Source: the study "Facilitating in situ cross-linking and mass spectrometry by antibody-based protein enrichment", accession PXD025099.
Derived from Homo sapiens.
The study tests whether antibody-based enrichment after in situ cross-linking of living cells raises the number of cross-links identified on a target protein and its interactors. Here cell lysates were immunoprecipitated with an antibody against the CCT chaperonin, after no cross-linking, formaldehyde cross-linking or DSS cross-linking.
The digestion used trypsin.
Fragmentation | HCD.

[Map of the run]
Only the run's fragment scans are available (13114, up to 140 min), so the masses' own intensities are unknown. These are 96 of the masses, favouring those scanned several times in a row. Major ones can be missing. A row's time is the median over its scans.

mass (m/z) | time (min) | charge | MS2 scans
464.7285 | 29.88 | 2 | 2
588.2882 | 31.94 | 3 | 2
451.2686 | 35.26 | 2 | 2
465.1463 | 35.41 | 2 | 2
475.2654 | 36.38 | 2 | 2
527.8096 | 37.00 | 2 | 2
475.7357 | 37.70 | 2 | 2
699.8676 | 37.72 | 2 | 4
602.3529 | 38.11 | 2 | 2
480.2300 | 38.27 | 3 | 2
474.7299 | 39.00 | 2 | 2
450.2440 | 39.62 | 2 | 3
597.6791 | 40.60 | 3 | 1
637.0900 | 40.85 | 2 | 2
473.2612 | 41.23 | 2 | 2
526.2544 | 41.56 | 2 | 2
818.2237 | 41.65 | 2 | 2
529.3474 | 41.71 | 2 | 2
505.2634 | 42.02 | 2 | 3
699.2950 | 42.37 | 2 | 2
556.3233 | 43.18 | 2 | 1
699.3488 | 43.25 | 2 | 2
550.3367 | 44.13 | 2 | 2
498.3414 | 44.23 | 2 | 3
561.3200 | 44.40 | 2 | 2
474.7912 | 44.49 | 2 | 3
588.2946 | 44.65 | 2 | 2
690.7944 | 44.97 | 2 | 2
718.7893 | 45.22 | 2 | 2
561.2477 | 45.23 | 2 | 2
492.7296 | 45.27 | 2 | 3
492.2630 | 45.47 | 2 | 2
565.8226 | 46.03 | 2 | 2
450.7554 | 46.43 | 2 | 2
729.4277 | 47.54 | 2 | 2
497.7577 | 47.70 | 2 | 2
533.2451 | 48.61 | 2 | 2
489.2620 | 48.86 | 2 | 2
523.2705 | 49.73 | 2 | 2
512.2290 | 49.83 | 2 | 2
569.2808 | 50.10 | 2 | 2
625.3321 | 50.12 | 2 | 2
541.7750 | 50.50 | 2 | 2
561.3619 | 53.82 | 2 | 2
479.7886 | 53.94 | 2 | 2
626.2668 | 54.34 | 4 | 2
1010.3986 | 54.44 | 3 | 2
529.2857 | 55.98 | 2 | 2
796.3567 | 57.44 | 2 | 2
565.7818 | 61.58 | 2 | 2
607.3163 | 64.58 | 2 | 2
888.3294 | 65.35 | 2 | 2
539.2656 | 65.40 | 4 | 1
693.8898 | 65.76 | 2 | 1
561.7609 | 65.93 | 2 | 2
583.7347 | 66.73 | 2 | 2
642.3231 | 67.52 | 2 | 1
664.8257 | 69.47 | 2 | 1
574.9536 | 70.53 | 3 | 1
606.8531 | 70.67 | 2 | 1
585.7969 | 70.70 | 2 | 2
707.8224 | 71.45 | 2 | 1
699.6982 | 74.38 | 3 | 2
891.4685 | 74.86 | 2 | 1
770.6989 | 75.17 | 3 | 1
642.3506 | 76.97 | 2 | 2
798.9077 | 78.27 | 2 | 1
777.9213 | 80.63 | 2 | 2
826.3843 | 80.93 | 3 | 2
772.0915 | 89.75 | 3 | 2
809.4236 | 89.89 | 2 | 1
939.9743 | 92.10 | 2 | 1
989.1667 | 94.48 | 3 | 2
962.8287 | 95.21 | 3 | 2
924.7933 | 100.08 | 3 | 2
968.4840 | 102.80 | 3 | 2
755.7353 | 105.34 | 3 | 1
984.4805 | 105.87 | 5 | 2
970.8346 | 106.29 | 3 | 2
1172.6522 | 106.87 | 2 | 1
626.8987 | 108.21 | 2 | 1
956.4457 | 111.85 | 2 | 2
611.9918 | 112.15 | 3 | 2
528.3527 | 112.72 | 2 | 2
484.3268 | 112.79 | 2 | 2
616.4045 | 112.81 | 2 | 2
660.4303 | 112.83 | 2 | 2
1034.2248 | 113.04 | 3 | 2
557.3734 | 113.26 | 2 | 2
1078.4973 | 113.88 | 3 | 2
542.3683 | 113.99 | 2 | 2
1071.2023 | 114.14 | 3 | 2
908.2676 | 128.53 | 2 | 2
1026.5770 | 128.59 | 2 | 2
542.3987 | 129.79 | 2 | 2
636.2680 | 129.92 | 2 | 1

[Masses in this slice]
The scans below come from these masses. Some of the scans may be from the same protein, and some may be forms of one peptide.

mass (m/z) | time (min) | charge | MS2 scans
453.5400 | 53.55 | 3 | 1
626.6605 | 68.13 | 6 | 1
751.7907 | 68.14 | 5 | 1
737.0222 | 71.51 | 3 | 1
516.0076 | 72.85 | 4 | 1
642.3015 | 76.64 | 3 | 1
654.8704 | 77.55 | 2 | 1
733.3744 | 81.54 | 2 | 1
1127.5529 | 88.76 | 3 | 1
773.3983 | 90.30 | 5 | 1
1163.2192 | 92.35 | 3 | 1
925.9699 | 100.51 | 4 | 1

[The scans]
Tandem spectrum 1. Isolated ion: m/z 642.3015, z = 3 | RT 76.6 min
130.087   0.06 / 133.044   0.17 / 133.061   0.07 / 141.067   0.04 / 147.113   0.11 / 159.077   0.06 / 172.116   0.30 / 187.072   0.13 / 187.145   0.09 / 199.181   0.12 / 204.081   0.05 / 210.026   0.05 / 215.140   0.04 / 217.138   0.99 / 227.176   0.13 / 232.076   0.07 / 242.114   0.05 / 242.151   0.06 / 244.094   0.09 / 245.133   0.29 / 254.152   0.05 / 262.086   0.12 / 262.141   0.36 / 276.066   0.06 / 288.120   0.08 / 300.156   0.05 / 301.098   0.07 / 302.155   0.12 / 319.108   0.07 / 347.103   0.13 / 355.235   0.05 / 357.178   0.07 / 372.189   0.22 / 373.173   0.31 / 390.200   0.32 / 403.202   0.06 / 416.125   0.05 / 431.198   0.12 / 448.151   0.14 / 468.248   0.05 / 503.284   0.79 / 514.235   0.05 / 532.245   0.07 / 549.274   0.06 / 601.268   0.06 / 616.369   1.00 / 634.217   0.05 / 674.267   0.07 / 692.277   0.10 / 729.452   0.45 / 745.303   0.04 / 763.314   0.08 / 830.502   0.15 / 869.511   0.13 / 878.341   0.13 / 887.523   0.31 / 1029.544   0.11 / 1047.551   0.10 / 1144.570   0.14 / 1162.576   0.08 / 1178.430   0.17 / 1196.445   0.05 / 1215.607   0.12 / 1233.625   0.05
Assigned peaks: y1-NH3 (130.087), Imm-C(cam) (133.044), internal GT-H2O (141.067), y1 (147.113), internal GT (159.077), internal GE (187.072), internal TI-CO (187.145), internal IL-CO (199.181), internal C[Carbamidomethyl]A-CO (204.081), internal TI (215.140), a2 (217.138), internal IL (227.176), internal C[Carbamidomethyl]A (232.076), internal LQ (242.151), internal QD (244.094), b2 (245.133), internal TC[Carbamidomethyl] (262.086), y2 (262.141), internal DC[Carbamidomethyl] (276.066), internal GET (288.120), internal LGE (300.156), internal C[Carbamidomethyl]GT-H2O (301.098), b3 (302.155), internal C[Carbamidomethyl]GT (319.108), internal C[Carbamidomethyl]AD (347.103), internal LLQ (355.235), internal LQD (357.178), y3-H2O (372.189), y3-NH3 (373.173), y3 (390.200), a4 (403.202), b4 (431.198), internal GETC[Carbamidomethyl] (448.151), y4 (503.284), b5-H2O (514.235), b5 (532.245), y5 (616.369), b6-H2O (674.267), b6 (692.277), y6 (729.452), b7-H2O (745.303), b7 (763.314), y7 (830.502), y8-H2O (869.511), b8 (878.341), y8 (887.523), y9-H2O (1029.544), y9 (1047.551), y10-H2O (1144.570), y10 (1162.576), b11-H2O (1178.430), b11 (1196.445), y11-H2O (1215.607), y11 (1233.625)
Top candidate: MLGETC[Carbamidomethyl]ADC[Carbamidomethyl]GTILLQDK (prob. 0.99)
Protein: Protein ZNRD2 (ZNRD2, O60232)

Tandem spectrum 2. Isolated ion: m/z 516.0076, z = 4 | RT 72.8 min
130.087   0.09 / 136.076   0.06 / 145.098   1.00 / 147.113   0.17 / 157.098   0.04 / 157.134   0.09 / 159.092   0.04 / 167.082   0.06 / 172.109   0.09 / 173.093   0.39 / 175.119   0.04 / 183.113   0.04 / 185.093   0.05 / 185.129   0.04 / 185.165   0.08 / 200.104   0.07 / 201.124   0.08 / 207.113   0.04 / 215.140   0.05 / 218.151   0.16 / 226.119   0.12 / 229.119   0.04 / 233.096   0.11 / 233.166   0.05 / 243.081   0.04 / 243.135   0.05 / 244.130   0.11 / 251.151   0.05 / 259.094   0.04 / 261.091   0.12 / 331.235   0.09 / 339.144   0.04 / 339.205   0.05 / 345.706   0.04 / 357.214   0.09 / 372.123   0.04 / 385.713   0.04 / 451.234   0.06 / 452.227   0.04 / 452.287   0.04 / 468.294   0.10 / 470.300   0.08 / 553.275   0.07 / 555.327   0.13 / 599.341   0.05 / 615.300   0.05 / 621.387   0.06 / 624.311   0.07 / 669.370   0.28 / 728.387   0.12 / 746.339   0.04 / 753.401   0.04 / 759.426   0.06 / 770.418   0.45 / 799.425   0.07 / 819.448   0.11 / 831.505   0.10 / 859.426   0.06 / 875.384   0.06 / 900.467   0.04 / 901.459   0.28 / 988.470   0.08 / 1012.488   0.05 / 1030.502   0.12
Assigned peaks: y1-NH3 (130.087), a2 (145.098), y1 (147.113), internal AL-CO (157.134), b2 (173.093), internal AL (185.129), y2-NH3 (201.124), internal IE-CO (215.140), y2 (218.151), internal LD (229.119), internal MT (233.096), internal EM-H2O (243.081), internal IE (243.135), internal DK (244.130), internal HL (251.151), internal EE (259.094), internal EM (261.091), y3 (331.235), internal NSH (339.144), internal LDK (357.214), y7++ (385.713), y8++ (451.234), internal NSHL (452.227), y4 (468.294), internal LDKI (470.300), y5 (555.327), y6 (669.370), y7 (770.418), b8 (900.467), y8 (901.459), y9-H2O (1012.488), y9 (1030.502)
Top candidate: TALDKIEEMEMTNSHLAK (prob. 0.99)
Protein: Leucine-rich repeat flightless-interacting protein 2 (LRRFIP2, Q9Y608)

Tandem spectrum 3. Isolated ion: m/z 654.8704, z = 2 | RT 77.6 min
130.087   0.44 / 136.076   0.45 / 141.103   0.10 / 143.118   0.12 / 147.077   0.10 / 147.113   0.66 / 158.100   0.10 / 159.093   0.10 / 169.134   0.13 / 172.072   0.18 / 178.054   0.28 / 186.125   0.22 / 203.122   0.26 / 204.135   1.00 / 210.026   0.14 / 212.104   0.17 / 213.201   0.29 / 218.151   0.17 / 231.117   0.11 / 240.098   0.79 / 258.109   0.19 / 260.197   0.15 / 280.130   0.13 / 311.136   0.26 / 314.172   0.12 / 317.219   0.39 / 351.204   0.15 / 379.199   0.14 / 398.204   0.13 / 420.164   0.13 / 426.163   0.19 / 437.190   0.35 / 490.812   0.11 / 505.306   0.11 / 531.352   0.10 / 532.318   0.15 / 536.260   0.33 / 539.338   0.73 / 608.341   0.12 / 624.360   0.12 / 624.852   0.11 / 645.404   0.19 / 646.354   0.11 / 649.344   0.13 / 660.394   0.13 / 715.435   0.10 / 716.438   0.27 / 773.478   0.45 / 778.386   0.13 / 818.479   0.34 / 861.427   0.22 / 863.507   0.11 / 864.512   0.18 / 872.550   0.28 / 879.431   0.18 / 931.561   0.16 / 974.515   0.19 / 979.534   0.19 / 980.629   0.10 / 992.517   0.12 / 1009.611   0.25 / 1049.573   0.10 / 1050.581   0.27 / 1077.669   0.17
Assigned peaks: y1-NH3 (130.087), y1 (147.113), b1 (172.072), y2-H2O (186.125), y2 (204.135), y3 (317.219), b3-NH3 (420.164), b3 (437.190), y9++ (505.306), y5 (531.352), b4 (536.260), precursor-NH3++ (646.354), b5 (649.344), y6 (660.394), y7 (773.478), b6 (778.386), b7-H2O (861.427), y8 (872.550), b7 (879.431), b8-H2O (974.515), b8 (992.517), y9 (1009.611)
Top candidate: [Carbamyl]-QQHVIETLIGK (prob. 0.90)
Protein: T-complex protein 1 subunit epsilon (CCT5, P48643)

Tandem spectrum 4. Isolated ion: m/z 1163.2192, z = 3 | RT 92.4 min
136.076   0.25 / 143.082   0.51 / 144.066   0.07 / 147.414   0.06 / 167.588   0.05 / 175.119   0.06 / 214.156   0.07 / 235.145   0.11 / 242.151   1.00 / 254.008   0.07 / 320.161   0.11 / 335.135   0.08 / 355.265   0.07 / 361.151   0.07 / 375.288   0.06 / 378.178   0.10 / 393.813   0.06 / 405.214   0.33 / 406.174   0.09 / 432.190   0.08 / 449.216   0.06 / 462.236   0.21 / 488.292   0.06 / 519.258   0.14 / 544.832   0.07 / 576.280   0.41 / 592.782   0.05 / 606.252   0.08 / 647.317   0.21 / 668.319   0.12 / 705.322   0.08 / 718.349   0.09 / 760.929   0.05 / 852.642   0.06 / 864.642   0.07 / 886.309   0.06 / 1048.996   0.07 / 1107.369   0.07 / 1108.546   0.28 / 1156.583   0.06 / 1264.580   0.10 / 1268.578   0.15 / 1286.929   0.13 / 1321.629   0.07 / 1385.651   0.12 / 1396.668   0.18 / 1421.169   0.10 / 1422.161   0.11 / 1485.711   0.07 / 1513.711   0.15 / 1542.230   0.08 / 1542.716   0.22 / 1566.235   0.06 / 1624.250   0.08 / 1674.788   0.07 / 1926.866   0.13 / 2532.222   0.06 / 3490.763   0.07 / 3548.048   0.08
Assigned peaks: Imm-Y (136.076), b1 (143.082), y1 (175.119), a2 (214.156), b2 (242.151), internal VYG (320.161), internal YGGG (335.135), b3 (405.214), internal ISC[Carbamidomethyl]A (432.190), b4 (462.236), b5 (519.258), b6 (576.280), b7 (647.317), y5 (668.319), b8 (718.349), y18++ (1048.996), y9 (1108.546), y22++ (1264.580), y10 (1268.578), y24++ (1385.651), y11 (1396.668), y25++ (1421.169), y28++ (1513.711), y29++ (1542.230), y16 (1926.866)
Top candidate: [Carbamyl]-VVYGGGAAEISC[Carbamidomethyl]ALAVSQEADKC[Carbamidomethyl]PTLEQYAMR (prob. 0.90)
Protein: T-complex protein 1 subunit epsilon (CCT5, P48643)

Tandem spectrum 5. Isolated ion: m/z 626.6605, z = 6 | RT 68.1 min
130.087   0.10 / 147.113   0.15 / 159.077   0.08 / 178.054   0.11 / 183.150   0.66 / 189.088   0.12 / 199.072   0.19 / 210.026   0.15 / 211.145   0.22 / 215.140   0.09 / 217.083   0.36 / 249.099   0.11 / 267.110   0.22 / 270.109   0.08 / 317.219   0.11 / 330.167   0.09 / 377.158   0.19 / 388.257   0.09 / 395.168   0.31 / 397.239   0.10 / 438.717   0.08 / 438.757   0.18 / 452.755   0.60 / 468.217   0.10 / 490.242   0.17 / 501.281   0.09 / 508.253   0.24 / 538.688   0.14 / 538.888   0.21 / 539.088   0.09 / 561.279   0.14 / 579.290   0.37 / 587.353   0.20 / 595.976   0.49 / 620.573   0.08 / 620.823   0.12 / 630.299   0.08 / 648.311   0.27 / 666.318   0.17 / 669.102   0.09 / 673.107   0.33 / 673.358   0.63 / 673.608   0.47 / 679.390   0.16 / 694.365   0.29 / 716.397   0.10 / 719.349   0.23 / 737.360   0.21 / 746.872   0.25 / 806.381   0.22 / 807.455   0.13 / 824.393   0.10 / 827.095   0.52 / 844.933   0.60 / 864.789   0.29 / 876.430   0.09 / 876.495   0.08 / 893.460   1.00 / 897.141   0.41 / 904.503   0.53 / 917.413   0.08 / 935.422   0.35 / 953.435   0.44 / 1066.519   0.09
Assigned peaks: y1-NH3 (130.087), y1 (147.113), internal AS (159.077), internal LP-CO (183.150), internal SE-CO (189.088), internal SE-H2O (199.072), internal LP (211.145), internal SE (217.083), b2-H2O (249.099), b2 (267.110), y3 (317.219), internal SEL (330.167), b3-H2O (377.158), y4 (388.257), b3 (395.168), y9++ (438.717), b9-H2O++ (468.217), b4-H2O (490.242), b4 (508.253), b5-H2O (561.279), b5 (579.290), y7 (587.353), y17+++ (595.976), b6-H2O (648.311), b6 (666.318), y8 (716.397), b7-H2O (719.349), b7 (737.360), y14++ (746.872), b8-H2O (806.381), b8 (824.393), y24+++ (827.095), y16++ (844.933), y25+++ (864.789), y9 (876.430), y17++ (893.460), y26+++ (897.141), b9-H2O (935.422), b9 (953.435), b10 (1066.519)
Top candidate: EHQLASASELPLGSRPAPQPPVPRPEHC[Carbamidomethyl]EGAAAGLK (prob. 0.99)
Protein: Protein ZNRD2 (ZNRD2, O60232)

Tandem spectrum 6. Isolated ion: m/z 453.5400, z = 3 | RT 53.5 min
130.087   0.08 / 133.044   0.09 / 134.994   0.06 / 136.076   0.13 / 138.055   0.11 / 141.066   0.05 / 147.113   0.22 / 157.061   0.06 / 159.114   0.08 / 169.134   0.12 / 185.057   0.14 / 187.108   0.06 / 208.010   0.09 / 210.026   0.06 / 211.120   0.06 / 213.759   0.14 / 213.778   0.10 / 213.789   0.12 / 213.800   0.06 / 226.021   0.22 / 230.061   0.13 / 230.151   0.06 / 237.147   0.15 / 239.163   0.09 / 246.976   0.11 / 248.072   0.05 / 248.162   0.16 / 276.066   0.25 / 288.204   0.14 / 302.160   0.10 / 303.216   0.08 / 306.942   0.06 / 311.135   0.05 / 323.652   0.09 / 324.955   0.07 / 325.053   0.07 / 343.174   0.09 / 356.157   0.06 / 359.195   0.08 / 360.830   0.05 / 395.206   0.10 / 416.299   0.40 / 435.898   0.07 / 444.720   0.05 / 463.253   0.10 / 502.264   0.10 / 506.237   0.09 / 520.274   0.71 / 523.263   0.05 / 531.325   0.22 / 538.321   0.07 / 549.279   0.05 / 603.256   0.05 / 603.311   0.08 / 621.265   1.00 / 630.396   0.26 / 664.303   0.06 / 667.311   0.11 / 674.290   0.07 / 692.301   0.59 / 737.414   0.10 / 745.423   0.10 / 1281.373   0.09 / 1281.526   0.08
Assigned peaks: y1-NH3 (130.087), Imm-Y (136.076), y1 (147.113), b2-NH3 (211.120), y2-H2O (230.151), y2 (248.162), b5++ (311.135), b3 (343.174), y3-NH3 (359.195), y4 (463.253), y5-H2O (502.264), b4 (506.237), y5 (520.274), b5-H2O (603.256), y6-CH4SO (603.311), b5 (621.265), a6 (664.303), y6 (667.311), b6-H2O (674.290), b6 (692.301)
Top candidate: ARDYDAM[Oxidation]GSQTK (prob. 0.99)
Protein: RuvB-like 2 (RUVBL2, Q9Y230)

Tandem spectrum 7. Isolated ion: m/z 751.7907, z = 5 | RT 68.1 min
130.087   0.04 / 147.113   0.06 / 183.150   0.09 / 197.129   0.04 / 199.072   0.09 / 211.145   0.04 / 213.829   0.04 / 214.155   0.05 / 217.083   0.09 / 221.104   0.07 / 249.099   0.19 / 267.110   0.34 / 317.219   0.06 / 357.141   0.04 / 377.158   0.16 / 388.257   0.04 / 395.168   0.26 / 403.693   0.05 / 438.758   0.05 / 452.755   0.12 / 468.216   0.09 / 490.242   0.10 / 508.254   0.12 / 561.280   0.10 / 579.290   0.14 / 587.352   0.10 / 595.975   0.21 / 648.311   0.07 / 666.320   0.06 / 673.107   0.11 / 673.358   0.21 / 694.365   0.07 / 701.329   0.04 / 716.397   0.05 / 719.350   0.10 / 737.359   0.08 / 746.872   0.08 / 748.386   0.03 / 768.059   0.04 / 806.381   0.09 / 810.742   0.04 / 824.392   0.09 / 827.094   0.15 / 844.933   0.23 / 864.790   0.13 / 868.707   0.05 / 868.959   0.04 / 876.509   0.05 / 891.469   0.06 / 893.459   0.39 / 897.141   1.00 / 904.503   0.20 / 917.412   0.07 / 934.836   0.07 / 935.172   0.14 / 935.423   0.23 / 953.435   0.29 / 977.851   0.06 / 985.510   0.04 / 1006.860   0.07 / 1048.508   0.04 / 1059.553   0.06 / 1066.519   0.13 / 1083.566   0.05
Same neutral mass as scan 5, at another charge and at about the same time. The peaks in common include that scan's y8, y14++, y16++, y17++, y17+++, y24+++, y25+++ and y26+++.
Assigned peaks: y1-NH3 (130.087), y1 (147.113), internal LP-CO (183.150), internal PV (197.129), internal SE-H2O (199.072), internal LP (211.145), internal SE (217.083), b2-H2O (249.099), b2 (267.110), y3 (317.219), b3-H2O (377.158), y4 (388.257), b3 (395.168), b8-H2O++ (403.693), b9-H2O++ (468.216), b4-H2O (490.242), b4 (508.254), b5-H2O (561.280), b5 (579.290), y7 (587.352), y17+++ (595.975), b6-H2O (648.311), b6 (666.320), y8 (716.397), b7-H2O (719.350), b7 (737.359), y14++ (746.872), precursor-NH3^5 (748.386), b8-H2O (806.381), b8 (824.392), y24+++ (827.094), y16++ (844.933), y25+++ (864.790), y17++ (893.459), y26+++ (897.141), y27+++ (934.836), y27+++ M+1 (935.172), b9-H2O (935.423), b9 (953.435), y28+++ (977.851), b19++ (985.510), y29+++ (1006.860), b10-H2O (1048.508), y31+++ (1059.553), b10 (1066.519)
Top candidate: EHQLASASELPLGSRPAPQPPVPRPEHC[Carbamidomethyl]EGAAAGLK (prob. 0.99)
Protein: Protein ZNRD2 (ZNRD2, O60232)

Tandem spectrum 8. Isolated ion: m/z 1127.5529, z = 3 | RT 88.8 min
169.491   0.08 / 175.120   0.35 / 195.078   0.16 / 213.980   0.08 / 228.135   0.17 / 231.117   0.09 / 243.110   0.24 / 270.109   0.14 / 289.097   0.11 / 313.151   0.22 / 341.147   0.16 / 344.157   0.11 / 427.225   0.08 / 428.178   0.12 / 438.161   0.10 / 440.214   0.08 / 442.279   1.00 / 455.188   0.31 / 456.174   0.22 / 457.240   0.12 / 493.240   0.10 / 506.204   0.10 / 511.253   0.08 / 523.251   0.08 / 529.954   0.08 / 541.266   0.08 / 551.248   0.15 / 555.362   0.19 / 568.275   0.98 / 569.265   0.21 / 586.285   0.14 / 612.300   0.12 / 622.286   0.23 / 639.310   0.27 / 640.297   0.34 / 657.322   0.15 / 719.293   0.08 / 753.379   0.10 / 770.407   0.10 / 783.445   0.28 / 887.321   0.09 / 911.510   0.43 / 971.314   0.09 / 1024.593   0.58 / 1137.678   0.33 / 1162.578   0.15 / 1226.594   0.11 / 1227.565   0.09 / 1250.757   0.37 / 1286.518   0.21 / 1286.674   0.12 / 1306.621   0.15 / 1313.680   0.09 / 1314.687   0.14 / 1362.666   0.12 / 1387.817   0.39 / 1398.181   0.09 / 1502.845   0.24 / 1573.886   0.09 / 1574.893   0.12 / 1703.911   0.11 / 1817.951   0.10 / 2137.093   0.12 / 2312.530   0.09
Assigned peaks: y1 (175.120), internal NL (228.135), internal QN (243.110), b3-H2O (270.109), internal C[Carbamidomethyl]Q (289.097), b4-H2O (341.147), internal TGAN (344.157), y4 (442.279), b5-H2O (455.188), b5-NH3 (456.174), internal WGFD (506.204), y5 (555.362), b6-H2O (568.275), b6 (586.285), b7-H2O (639.310), b7-NH3 (640.297), b7 (657.322), b8-NH3 (753.379), b8 (770.407), y7 (783.445), y8 (911.510), y9 (1024.593), y10 (1137.678), y11 (1250.757), y23++ (1362.666), y12 (1387.817), y24++ (1398.181), y13 (1502.845), y14 (1573.886), y14 M+1 (1574.893), y16 (1817.951), y19 (2137.093)
Top candidate: ETGANLAIC[Carbamidomethyl]QWGFDDEAN[Deamidated]HLLLQNNLPAVR (prob. 0.98)
Protein: T-complex protein 1 subunit epsilon (CCT5, P48643)

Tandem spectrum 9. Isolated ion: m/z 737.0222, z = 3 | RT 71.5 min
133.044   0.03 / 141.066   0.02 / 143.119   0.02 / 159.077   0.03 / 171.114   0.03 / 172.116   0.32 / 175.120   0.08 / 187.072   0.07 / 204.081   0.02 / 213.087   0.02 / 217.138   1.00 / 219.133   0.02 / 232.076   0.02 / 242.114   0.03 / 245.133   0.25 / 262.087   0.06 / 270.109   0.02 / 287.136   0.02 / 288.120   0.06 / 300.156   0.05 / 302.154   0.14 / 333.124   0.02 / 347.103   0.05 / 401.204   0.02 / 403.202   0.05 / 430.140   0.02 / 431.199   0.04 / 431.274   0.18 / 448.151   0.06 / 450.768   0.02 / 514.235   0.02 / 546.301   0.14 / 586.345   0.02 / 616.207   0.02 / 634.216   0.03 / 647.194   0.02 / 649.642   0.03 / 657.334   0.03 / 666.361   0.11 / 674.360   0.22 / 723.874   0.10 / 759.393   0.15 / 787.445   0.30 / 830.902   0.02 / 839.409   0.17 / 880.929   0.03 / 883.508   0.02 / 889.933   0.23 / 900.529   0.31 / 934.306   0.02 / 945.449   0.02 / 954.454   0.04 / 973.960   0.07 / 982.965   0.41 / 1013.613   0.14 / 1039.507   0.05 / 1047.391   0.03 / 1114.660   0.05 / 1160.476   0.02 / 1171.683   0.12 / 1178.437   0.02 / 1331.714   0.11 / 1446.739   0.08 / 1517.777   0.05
Against scan 1, this peptide measures about 284.16 Da heavier. Recurring here: that scan's b2, b3 and b4. Shifted by that mass: scan 1's y1 to 431.274 (y3 here), y2 to 546.301 (y4 here), y3 to 674.360 (y5 here), y4 to 787.445 (y6 here), y5 to 900.529 (y7 here).
Assigned peaks: Imm-C(cam) (133.044), internal GT-H2O (141.066), internal LG-CO (143.119), internal GT (159.077), internal LG (171.114), y1 (175.120), internal GE (187.072), internal C[Carbamidomethyl]A-CO (204.081), a2 (217.138), internal C[Carbamidomethyl]A (232.076), b2 (245.133), internal TC[Carbamidomethyl] (262.087), internal GET-H2O (270.109), internal GET (288.120), internal LGE (300.156), b3 (302.154), internal TC[Carbamidomethyl]A (333.124), internal C[Carbamidomethyl]AD (347.103), internal LGET (401.204), a4 (403.202), b4 (431.199), y3 (431.274), internal GETC[Carbamidomethyl] (448.151), y7++ (450.768), b5-H2O (514.235), y4 (546.301), y10++ (586.345), y5-NH3 (657.334), y11++ (666.361), y5 (674.360), y12++ (723.874), y13++ (759.393), y6 (787.445), y14-NH3++ (830.902), y14++ (839.409), y15-H2O++ (880.929), y7-NH3 (883.508), y15++ (889.933), y7 (900.529), y16-H2O++ (945.449), y16++ (954.454), y17-H2O++ (973.960), y17++ (982.965), y8 (1013.613), y18++ (1039.507), y9 (1114.660), y10 (1171.683), b11-H2O (1178.437), y11 (1331.714), y12 (1446.739), y13 (1517.777)
Top candidate: MLGETC[Carbamidomethyl]ADC[Carbamidomethyl]GTILLQDKQR (prob. 0.99)
Protein: Protein ZNRD2 (ZNRD2, O60232)

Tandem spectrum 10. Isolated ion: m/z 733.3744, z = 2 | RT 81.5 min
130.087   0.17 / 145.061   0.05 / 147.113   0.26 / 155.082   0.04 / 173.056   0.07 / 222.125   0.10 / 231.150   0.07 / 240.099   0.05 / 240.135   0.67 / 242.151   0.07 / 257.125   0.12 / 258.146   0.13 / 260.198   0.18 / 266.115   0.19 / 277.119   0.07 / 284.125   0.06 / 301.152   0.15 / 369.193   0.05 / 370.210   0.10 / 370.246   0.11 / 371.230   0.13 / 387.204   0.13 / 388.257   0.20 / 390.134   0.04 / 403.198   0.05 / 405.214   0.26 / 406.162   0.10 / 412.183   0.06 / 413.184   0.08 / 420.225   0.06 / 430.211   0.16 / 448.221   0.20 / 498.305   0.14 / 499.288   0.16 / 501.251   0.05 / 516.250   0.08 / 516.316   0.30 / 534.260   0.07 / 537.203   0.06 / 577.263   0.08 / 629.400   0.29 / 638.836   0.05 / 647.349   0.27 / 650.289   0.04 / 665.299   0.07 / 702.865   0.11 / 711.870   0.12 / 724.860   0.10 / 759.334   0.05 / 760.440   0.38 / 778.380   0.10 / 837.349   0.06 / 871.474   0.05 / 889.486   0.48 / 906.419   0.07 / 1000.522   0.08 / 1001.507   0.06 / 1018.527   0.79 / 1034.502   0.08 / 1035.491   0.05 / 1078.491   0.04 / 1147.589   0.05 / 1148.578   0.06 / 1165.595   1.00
Assigned peaks: y1-NH3 (130.087), a1 (145.061), y1 (147.113), b1 (173.056), internal IQ (242.151), internal QQ (257.125), y2 (260.198), internal FE (277.119), b2-NH3 (284.125), b2 (301.152), internal IQQ (370.210), y3-H2O (370.246), y3-NH3 (371.230), internal KFE-H2O (387.204), y3 (388.257), internal EEM (390.134), internal KFE (405.214), internal FEE (406.162), a3 (420.225), b3-H2O (430.211), b3 (448.221), y4-H2O (498.305), y4-NH3 (499.288), y8-NH3++ (501.251), y4 (516.316), internal KFEE (534.260), internal FEEM (537.203), b4 (577.263), y5 (629.400), y10-NH3++ (638.836), y10++ (647.349), precursor-NH3++ (724.860), y6 (760.440), b6 (837.349), y7-H2O (871.474), y7 (889.486), y8-H2O (1000.522), y8-NH3 (1001.507), y8 (1018.527), b8 (1078.491), y9-H2O (1147.589), y9-NH3 (1148.578), y9 (1165.595)
Top candidate: [Carbamyl]-EKFEEMIQQIK (prob. 0.90)
Protein: T-complex protein 1 subunit epsilon (CCT5, P48643)

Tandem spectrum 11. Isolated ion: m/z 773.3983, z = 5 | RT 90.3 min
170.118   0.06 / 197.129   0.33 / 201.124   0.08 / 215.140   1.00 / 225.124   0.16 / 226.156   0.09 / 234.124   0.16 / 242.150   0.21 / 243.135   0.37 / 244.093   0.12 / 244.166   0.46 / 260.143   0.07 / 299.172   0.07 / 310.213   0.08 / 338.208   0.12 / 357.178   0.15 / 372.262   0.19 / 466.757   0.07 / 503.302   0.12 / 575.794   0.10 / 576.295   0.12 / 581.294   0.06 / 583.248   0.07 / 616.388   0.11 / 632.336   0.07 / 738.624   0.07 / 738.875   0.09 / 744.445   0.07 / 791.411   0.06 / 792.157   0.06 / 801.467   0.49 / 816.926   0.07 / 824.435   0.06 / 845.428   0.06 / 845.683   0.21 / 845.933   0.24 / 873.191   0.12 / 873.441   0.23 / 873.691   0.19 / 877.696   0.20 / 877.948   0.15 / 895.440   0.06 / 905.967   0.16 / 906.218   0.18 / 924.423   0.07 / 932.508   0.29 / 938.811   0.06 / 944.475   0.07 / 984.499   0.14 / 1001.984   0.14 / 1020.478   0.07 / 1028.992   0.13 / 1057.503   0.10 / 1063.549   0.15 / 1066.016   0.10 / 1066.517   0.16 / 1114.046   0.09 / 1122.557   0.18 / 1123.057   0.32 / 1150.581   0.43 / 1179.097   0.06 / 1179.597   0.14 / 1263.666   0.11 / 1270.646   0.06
Assigned peaks: internal VT (201.124), a2 (215.140), b2-H2O (225.124), y2-H2O (226.156), internal IQ (242.150), b2 (243.135), internal QD (244.093), y2 (244.166), internal MK (260.143), internal GQL (299.172), b3-H2O (338.208), internal IQD (357.178), y3 (372.262), y8++ (466.757), y4 (503.302), y10++ (575.794), y10++ M+1 (576.295), b5-H2O (581.294), internal PQGGQD (583.248), y5 (616.388), y11++ (632.336), y6 (744.445), y7 (801.467), y8 (932.508), y26+++ (938.811), b17-NH3++ (944.475), y27+++ (984.499), y9 (1063.549), b21-NH3++ (1114.046), y10 (1150.581), y11 (1263.666)
Top candidate: EIIQDVTLHDLDVAN[Deamidated]ARPQGGQDILSMMGQLMKPK (prob. 0.35); EIIQDVTLHDLDVANARPQ[Deamidated]GGQDILSMMGQLMKPK (prob. 0.20); EIIQDVTLHDLDVANARPQGGQ[Deamidated]DILSMMGQLMKPK (prob. 0.20)
The peaks do not settle the modification site.
Protein: RuvB-like 1 (RUVBL1, Q9Y265), if the peptide is right

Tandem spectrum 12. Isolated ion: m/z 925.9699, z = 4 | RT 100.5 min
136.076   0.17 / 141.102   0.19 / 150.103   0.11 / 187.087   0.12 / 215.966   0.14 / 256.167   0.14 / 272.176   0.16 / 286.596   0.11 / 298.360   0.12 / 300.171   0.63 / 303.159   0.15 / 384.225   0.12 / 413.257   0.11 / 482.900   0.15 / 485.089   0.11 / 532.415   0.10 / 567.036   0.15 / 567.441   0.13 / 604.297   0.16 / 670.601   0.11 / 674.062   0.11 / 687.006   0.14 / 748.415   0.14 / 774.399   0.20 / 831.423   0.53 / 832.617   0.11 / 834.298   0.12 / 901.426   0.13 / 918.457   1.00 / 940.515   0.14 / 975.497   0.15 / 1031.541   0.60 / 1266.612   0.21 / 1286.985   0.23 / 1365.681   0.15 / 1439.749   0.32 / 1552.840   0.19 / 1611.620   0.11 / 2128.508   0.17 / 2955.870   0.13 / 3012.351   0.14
Assigned peaks: Imm-Y (136.076), b3 (256.167), b4 (384.225), y5 (604.297), y7 (774.399), y8 (831.423), y9-NH3 (901.426), y9 (918.457), b9 (975.497), y10 (1031.541), b11 (1266.612), b12 (1365.681)
Top candidate: AAIQTFQNTYQVLAVTFNDTSDQIISGGIDNDIK (prob. 0.90)
Protein: U5 small nuclear ribonucleoprotein 40 kDa protein (SNRNP40, Q96DI7)

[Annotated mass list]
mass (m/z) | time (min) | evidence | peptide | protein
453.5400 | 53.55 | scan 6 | ARDYDAM[Oxidation]GSQTK | RUVBL2
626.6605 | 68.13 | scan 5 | EHQLASASELPLGSRPAPQPPVPRPEHC[Carbamidomethyl]EGAAAGLK | ZNRD2
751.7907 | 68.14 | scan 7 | EHQLASASELPLGSRPAPQPPVPRPEHC[Carbamidomethyl]EGAAAGLK | ZNRD2
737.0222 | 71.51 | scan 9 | MLGETC[Carbamidomethyl]ADC[Carbamidomethyl]GTILLQDKQR | ZNRD2
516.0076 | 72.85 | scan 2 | TALDKIEEMEMTNSHLAK | LRRFIP2
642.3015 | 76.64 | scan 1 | MLGETC[Carbamidomethyl]ADC[Carbamidomethyl]GTILLQDK | ZNRD2
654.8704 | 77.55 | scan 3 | [Carbamyl]-QQHVIETLIGK | CCT5
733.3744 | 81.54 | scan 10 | [Carbamyl]-EKFEEMIQQIK | CCT5
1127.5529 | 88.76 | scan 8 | ETGANLAIC[Carbamidomethyl]QWGFDDEAN[Deamidated]HLLLQNNLPAVR | CCT5
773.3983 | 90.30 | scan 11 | EIIQDVTLHDLDVAN[Deamidated]ARPQGGQDILSMMGQLMKPK (only a guess) | RUVBL1, if the peptide is right
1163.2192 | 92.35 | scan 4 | [Carbamyl]-VVYGGGAAEISC[Carbamidomethyl]ALAVSQEADKC[Carbamidomethyl]PTLEQYAMR | CCT5
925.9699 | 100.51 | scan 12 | AAIQTFQNTYQVLAVTFNDTSDQIISGGIDNDIK | SNRNP40

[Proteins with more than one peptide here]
- Scans 1, 5, 7 and 9: 3 peptides of Protein ZNRD2 (ZNRD2, O60232). These scans cover residues 48-66 and 98-133 of its 199 residues.
- Scans 3, 4, 8 and 10: 4 peptides of T-complex protein 1 subunit epsilon (CCT5, P48643). These scans cover residues 283-323, 418-449 and 503-513 of its 541 residues.